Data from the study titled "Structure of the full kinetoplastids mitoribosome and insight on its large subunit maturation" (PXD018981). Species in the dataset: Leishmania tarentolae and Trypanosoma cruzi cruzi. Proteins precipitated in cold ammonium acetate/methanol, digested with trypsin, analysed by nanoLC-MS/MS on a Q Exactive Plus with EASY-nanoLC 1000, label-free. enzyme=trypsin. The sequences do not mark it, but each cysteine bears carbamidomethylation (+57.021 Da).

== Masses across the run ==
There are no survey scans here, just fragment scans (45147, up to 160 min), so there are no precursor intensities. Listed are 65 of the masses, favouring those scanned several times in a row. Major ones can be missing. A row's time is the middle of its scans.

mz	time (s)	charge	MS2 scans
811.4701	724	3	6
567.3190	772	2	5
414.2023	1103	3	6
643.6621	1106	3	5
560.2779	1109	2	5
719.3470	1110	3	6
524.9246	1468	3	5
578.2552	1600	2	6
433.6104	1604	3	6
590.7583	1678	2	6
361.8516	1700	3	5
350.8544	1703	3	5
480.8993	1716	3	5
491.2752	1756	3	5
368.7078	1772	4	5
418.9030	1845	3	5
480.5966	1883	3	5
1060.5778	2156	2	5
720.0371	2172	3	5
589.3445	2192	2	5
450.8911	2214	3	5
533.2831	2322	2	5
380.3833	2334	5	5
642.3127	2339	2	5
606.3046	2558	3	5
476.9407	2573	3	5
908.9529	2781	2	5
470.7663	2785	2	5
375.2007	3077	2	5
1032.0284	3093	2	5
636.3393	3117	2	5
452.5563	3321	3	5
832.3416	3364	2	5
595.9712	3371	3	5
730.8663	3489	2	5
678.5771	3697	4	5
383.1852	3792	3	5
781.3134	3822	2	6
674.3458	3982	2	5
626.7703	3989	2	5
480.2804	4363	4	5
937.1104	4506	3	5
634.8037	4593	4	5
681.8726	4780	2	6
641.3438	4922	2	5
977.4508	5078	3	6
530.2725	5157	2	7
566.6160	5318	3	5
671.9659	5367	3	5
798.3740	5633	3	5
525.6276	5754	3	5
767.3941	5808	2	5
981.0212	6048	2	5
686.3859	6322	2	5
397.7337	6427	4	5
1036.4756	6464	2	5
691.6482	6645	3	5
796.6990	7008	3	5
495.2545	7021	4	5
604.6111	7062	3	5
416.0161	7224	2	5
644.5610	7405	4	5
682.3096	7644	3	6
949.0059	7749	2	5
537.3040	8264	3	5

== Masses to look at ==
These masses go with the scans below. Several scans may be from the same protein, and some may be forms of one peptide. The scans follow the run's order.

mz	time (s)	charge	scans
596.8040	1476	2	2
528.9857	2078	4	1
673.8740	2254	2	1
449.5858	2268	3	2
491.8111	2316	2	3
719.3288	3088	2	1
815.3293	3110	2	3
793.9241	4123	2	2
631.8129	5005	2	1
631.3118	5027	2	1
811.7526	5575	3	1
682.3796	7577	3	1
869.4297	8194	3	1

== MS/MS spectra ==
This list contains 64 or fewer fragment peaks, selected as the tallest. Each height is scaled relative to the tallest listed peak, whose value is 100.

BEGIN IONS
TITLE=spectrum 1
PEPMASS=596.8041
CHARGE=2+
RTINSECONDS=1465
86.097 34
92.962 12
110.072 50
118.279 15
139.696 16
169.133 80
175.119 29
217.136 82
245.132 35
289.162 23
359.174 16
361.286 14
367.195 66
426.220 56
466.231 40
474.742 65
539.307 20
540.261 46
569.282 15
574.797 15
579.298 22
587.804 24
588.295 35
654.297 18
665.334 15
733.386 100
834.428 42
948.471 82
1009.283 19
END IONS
Candidate sequences:
#1 LMNTHGIHNR (prob. 99%)
Ions assigned: 175.119: y1, 289.162: y2, 426.220: y3, 539.307: y4, 733.386: y6, 367.195: y6++, 834.428: y7, 948.471: y8, 474.742: y8++, 540.261: y9++, 245.132: b2, 359.174: b3, 654.297: b6, 579.298: y5-NH3, 466.231: y8-NH3++, 217.136: a2, 587.804: precursor-H2O++, 588.295: precursor-NH3++, 86.097: imm(L/I), 110.072: imm(H)

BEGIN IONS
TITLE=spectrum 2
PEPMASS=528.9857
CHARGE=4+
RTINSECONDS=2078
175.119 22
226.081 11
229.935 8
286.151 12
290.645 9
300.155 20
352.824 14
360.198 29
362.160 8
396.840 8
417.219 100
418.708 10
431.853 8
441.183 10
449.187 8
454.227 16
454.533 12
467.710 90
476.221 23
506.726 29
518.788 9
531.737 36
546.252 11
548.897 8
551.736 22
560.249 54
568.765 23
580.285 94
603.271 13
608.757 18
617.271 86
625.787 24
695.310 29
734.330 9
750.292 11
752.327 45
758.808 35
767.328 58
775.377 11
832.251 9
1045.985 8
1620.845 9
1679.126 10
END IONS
Candidate sequences:
#1 GGGRRDYGDQGNQGDYGGQR (prob. 99%)
Ions assigned: 175.119: y1, 360.198: y3, 417.219: y4, 580.285: y5, 290.645: y5++, 695.310: y6, 752.327: y7, 300.155: b6++, 467.710: b9++, 531.737: b10++, 560.249: b11++, 617.271: b12++, 454.533: b13+++, 767.328: b15++, 286.151: y2-NH3, 734.330: y7-H2O, 551.736: b11-NH3++, 608.757: b12-NH3++, 758.808: b15-NH3++

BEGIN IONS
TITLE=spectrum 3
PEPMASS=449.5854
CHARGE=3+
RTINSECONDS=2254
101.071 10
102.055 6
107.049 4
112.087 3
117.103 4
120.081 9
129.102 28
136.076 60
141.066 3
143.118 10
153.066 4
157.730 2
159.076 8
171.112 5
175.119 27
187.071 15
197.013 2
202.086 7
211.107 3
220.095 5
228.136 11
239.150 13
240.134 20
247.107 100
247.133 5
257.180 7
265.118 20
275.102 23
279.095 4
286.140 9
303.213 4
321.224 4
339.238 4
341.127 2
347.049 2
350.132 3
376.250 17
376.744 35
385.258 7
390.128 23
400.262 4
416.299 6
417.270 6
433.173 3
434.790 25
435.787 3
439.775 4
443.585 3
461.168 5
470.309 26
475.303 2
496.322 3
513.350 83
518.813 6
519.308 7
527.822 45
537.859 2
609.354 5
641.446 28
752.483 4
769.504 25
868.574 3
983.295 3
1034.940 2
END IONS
Candidate sequences:
#1 EYDAVQKPLKR (prob. 99%)
Ions assigned: 175.119: y1, 303.213: y2, 416.299: y3, 513.350: y4, 257.180: y4++, 641.446: y5, 321.224: y5++, 769.504: y6, 385.258: y6++, 868.574: y7, 434.790: y7++, 470.309: y8++, 527.822: y9++, 609.354: y10++, 496.322: y4-NH3, 752.483: y6-NH3, 376.744: y6-NH3++, 518.813: y9-H2O++, 519.308: y9-NH3++, 275.102: b2-H2O, 390.128: b3-H2O, 461.168: b4-H2O, 102.055: a1, 265.118: a2, 443.585: precursor-H2O+++, 143.118: int. AV-CO, 159.076: int. DA-CO, 171.112: int. AV, 187.071: int. DA, 228.136: int. VQ, 279.095: int. YD, 286.140: int. DAV, 339.238: int. KPL, 350.132: int. YDA, 101.071: imm(Q), 112.087: imm(R-NH3), 136.076: imm(Y)

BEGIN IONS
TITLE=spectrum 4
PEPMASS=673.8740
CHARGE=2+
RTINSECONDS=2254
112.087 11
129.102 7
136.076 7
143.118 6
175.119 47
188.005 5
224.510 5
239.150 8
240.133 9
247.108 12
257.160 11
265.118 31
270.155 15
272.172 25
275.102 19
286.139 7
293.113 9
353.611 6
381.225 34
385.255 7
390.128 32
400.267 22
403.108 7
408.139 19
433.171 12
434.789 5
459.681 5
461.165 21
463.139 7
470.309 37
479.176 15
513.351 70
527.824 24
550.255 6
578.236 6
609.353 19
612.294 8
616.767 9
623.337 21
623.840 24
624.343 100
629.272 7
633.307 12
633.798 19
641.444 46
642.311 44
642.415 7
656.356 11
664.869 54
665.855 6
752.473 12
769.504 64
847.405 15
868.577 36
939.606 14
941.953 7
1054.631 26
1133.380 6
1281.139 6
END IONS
The same neutral mass as scan 3, at another charge and at about the same time. The peaks in common include that scan's y5, y6, y6++, y7, y7++, y8++, y9++ and y10++.
Candidate sequences:
#1 EYDAVQKPLKR (prob. 99%)
Ions assigned: 175.119: y1, 513.351: y4, 641.444: y5, 769.504: y6, 385.255: y6++, 868.577: y7, 434.789: y7++, 939.606: y8, 470.309: y8++, 1054.631: y9, 527.824: y9++, 609.353: y10++, 293.113: b2, 408.139: b3, 479.176: b4, 752.473: y6-NH3, 275.102: b2-H2O, 390.128: b3-H2O, 461.165: b4-H2O, 265.118: a2, 664.869: precursor-H2O++, 257.160: int. QK, 286.139: int. DAV, 112.087: imm(R-NH3), 136.076: imm(Y)

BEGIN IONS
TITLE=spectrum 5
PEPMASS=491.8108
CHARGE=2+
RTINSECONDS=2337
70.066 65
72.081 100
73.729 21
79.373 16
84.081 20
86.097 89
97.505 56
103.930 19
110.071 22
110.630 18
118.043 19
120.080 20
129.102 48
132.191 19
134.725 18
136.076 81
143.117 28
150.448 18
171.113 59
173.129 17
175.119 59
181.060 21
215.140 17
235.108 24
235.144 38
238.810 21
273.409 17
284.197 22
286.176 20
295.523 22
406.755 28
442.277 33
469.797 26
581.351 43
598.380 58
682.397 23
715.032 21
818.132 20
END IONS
Candidate sequences: unidentified

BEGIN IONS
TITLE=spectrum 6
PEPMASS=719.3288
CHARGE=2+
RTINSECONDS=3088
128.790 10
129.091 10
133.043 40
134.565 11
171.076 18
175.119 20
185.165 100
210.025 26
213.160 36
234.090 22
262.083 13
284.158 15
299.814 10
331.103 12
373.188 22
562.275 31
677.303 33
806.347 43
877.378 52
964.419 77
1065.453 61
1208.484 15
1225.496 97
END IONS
Candidate sequences:
#1 VICTSAEDCQVR (prob. 99%)
Ions assigned: 175.119: y1, 562.275: y4, 677.303: y5, 806.347: y6, 877.378: y7, 964.419: y8, 1065.453: y9, 1225.496: y10, 213.160: b2, 373.188: b3, 1208.484: y10-NH3, 185.165: a2, 133.043: imm(C(cam))

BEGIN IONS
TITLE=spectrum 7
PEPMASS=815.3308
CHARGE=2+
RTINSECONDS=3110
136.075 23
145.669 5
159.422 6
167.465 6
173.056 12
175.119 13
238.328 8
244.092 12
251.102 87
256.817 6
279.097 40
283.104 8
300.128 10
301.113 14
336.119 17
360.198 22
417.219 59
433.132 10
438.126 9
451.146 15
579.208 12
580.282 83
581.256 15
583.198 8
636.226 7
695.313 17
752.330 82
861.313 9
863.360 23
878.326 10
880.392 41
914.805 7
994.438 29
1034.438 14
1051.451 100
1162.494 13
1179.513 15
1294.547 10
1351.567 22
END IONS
Against scan 2, the neutral mass is about 483.27 Da lighter. The peaks in common include that scan's y1, y3, y4, y5, y6 and y7.
Candidate sequences:
#1 DYGDQGNQGDYGGQR (prob. 99%)
Ions assigned: 175.119: y1, 360.198: y3, 417.219: y4, 580.282: y5, 695.313: y6, 752.330: y7, 880.392: y8, 994.438: y9, 1051.451: y10, 1179.513: y11, 1294.547: y12, 1351.567: y13, 279.097: b2, 336.119: b3, 451.146: b4, 579.208: b5, 636.226: b6, 878.326: b8, 863.360: y8-NH3, 1034.438: y10-NH3, 1162.494: y11-NH3, 581.256: y11-H2O++, 433.132: b4-H2O, 861.313: b8-NH3, 251.102: a2, 173.056: int. GD, 244.092: int. DQ, 300.128: int. QGN, 301.113: int. GDQ, 136.075: imm(Y)

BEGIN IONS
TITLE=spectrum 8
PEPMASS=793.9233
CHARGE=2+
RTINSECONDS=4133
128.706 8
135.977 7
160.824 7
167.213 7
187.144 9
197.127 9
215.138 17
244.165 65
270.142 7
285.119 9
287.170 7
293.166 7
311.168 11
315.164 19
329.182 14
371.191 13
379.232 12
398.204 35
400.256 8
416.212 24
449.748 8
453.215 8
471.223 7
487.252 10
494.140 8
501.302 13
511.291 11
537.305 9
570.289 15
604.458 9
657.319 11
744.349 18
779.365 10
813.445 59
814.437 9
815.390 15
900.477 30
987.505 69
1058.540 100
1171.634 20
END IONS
Candidate sequences:
#1 GITGSIPSNLQSTSPK (prob. 90%)
Ions assigned: 244.165: y2, 1058.540: y10, 1171.634: y11, 329.182: b4, 416.212: b5, 311.168: b4-H2O, 398.204: b5-H2O, 511.291: b6-H2O, 315.164: int. SNL

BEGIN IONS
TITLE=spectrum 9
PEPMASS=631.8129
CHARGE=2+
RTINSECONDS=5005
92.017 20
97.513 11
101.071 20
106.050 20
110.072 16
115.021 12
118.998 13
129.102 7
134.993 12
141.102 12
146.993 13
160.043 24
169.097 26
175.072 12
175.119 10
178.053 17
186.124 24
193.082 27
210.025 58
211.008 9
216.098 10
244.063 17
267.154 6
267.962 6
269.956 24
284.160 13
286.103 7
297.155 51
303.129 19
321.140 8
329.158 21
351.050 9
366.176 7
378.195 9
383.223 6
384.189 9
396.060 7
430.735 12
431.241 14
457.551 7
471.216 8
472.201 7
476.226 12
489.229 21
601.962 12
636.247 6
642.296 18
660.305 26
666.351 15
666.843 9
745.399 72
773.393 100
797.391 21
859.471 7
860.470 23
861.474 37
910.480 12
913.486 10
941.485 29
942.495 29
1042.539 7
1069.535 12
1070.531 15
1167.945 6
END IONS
Candidate sequences:
#1 RGDFPSLPAQSS via the M+1 peak (prob. 99%)
Ions assigned: 106.050: y1, 193.082: y2, 321.140: y3, 489.229: y5, 329.158: b3, 476.226: b4, 660.305: b6, 773.393: b7, 941.485: b9, 1069.535: b10, 175.072: y2-H2O, 303.129: y3-H2O, 471.216: y5-H2O, 472.201: y5-NH3, 642.296: b6-H2O, 378.195: b7-H2O++, 745.399: a7, 913.486: a9, 297.155: int. PAQ, 384.189: int. PAQS, 101.071: imm(Q), 942.495: b9 13C, 1070.531: b10 13C

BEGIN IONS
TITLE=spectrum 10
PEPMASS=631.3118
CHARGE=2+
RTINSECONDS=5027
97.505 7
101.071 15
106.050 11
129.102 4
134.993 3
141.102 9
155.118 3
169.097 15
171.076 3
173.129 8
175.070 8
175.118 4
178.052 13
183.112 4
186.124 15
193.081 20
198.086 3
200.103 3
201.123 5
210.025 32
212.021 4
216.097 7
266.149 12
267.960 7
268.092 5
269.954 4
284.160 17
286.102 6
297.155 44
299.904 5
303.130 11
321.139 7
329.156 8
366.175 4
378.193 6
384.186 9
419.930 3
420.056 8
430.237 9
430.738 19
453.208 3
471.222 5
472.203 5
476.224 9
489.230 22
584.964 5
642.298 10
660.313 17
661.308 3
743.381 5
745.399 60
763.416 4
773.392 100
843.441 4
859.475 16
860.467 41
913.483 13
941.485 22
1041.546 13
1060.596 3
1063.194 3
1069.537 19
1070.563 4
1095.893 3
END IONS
Candidate sequences:
#1 RGDFPSLPAQSS (prob. 99%)
Ions assigned: 106.050: y1, 193.081: y2, 321.139: y3, 489.230: y5, 329.156: b3, 476.224: b4, 660.313: b6, 773.392: b7, 941.485: b9, 1069.537: b10, 175.070: y2-H2O, 303.130: y3-H2O, 471.222: y5-H2O, 472.203: y5-NH3, 642.298: b6-H2O, 378.193: b7-H2O++, 745.399: a7, 913.483: a9, 1041.546: a10, 297.155: int. PAQ, 384.186: int. PAQS, 101.071: imm(Q)

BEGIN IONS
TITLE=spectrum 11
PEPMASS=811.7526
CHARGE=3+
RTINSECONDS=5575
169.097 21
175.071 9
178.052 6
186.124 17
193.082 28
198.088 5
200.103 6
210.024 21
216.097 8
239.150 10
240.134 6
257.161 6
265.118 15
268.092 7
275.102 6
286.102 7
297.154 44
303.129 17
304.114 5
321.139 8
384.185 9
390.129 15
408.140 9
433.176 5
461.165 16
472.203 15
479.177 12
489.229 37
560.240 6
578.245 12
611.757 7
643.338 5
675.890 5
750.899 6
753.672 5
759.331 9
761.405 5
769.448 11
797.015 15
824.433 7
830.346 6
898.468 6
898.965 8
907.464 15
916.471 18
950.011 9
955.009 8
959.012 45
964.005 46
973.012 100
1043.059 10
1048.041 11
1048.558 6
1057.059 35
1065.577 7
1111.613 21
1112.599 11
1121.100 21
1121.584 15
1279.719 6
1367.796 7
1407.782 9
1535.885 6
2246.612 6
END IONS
Against scan 10, this peptide measures about 1171.63 Da heavier. The peaks in common include scan 10's y2, y3 and y5.
Candidate sequences:
#1 EYDAVQKPLKRGDFPSLPAQSS (prob. 90%)
Ions assigned: 193.082: y2, 321.139: y3, 489.229: y5, 408.140: b3, 479.177: b4, 578.245: b5, 750.899: b13++, 824.433: b14++, 916.471: b16++, 973.012: b17++, 1057.059: b19++, 175.071: y2-H2O, 303.129: y3-H2O, 304.114: y3-NH3, 472.203: y5-NH3, 275.102: b2-H2O, 390.129: b3-H2O, 461.165: b4-H2O, 560.240: b5-H2O, 907.464: b16-H2O++, 964.005: b17-H2O++, 1048.041: b19-H2O++, 265.118: a2, 169.097: int. PA, 198.088: int. QS-H2O, 200.103: int. AQ, 216.097: int. QS, 257.161: int. QK, 297.154: int. PAQ, 384.185: int. PAQS

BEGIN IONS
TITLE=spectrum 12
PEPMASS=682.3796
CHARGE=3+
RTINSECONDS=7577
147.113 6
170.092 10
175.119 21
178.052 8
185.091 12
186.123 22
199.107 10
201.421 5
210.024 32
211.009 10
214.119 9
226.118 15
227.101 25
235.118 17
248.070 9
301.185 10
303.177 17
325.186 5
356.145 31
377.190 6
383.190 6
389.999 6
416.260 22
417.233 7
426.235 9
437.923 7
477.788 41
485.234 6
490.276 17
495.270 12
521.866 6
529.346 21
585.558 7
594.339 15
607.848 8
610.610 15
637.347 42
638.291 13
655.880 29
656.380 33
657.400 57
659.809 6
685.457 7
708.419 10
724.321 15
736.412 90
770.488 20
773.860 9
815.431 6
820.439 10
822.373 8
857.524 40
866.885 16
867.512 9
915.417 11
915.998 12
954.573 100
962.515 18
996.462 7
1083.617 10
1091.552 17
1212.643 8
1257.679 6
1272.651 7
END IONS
Candidate sequences:
#1 AAPHLFVPEEPSLQLIQR (prob. 99%)
Ions assigned: 175.119: y1, 303.177: y2, 416.260: y3, 529.346: y4, 657.400: y5, 770.488: y6, 857.524: y7, 954.573: y8, 477.788: y8++, 1083.617: y9, 1212.643: y10, 377.190: b4, 490.276: b5, 637.347: b6, 736.412: b7, 417.233: b8++, 962.515: b9, 1091.552: b10, 815.431: b15++, 708.419: a7, 185.091: int. PS, 199.107: int. PE-CO, 227.101: int. PE, 235.118: int. PH, 356.145: int. PEE, 426.235: int. PSLQ, 495.270: int. PHLF, 594.339: int. PHLFV

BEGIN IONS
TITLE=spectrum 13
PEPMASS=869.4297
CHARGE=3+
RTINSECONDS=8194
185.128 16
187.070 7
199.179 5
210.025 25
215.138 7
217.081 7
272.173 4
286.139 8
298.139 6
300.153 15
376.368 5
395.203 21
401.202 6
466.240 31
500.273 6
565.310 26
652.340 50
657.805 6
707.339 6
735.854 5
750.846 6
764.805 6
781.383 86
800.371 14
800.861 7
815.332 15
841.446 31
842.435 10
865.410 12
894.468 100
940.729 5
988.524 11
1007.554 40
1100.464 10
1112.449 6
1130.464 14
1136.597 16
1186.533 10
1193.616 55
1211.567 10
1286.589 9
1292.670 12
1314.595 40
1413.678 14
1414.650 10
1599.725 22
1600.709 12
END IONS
Candidate sequences:
#1 AIDTVGFHTDEQVGEILESVAGYR (prob. 99%)
Ions assigned: 395.203: y3, 466.240: y4, 565.310: y5, 652.340: y6, 781.383: y7, 894.468: y8, 1007.554: y9, 1136.597: y10, 1193.616: y11, 1292.670: y12, 1211.567: y22++, 185.128: b2, 300.153: b3, 401.202: b4, 500.273: b5, 1186.533: b11, 1314.595: b12, 657.805: b12++, 1413.678: b13, 707.339: b13++, 735.854: b14++, 1599.725: b15, 800.371: b15++, 187.070: int. GE, 217.081: int. DT, 286.139: int. VGE

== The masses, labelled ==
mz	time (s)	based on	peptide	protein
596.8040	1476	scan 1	LMNTHGIHNR	Ribosomal protein S8 (A0A640KDX6)
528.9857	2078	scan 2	GGGRRDYGDQGNQGDYGGQR	Putative mitochondrial oligo U binding protein TBRGG1 (A0A2V2WIW4)
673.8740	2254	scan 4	EYDAVQKPLKR	Uncharacterized protein (A0A7J6Y516)
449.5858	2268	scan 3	EYDAVQKPLKR	Uncharacterized protein (A0A7J6Y516)
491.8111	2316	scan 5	not assigned	-
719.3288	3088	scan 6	VICTSAEDCQVR	Putative mitochondrial oligo U binding protein TBRGG1 (A0A2V2WIW4)
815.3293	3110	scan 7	DYGDQGNQGDYGGQR	Putative mitochondrial oligo U binding protein TBRGG1 (A0A2V2WIW4)
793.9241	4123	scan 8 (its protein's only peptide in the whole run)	GITGSIPSNLQSTSPK	Mucin-associated surface protein (MASP) (A0A7J6Y770) (rests on one peptide)
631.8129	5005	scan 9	RGDFPSLPAQSS via the M+1 peak	Uncharacterized protein (A0A7J6Y516)
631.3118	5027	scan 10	RGDFPSLPAQSS	Uncharacterized protein (A0A7J6Y516)
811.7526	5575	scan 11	EYDAVQKPLKRGDFPSLPAQSS	Uncharacterized protein (A0A7J6Y516)
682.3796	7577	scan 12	AAPHLFVPEEPSLQLIQR	Putative mitochondrial oligo U binding protein TBRGG1 (A0A2V2WIW4)
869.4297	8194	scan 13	AIDTVGFHTDEQVGEILESVAGYR	Putative mitochondrial oligo U binding protein TBRGG1 (A0A2V2WIW4)

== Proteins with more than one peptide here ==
- Scans 2, 6, 7, 12 and 13: 5 peptides of Putative mitochondrial oligo U binding protein TBRGG1 (C3747_89g134, A0A2V2WIW4, Trypanosoma cruzi). These scans cover residues 138-157, 514-555 and 744-755 of its 809 residues.
- Scans 3, 4, 9, 10 and 11: 3 peptides of Uncharacterized protein (ECC02_005548, A0A7J6Y516, Trypanosoma cruzi). These scans cover residues 297-318 of its 318 residues.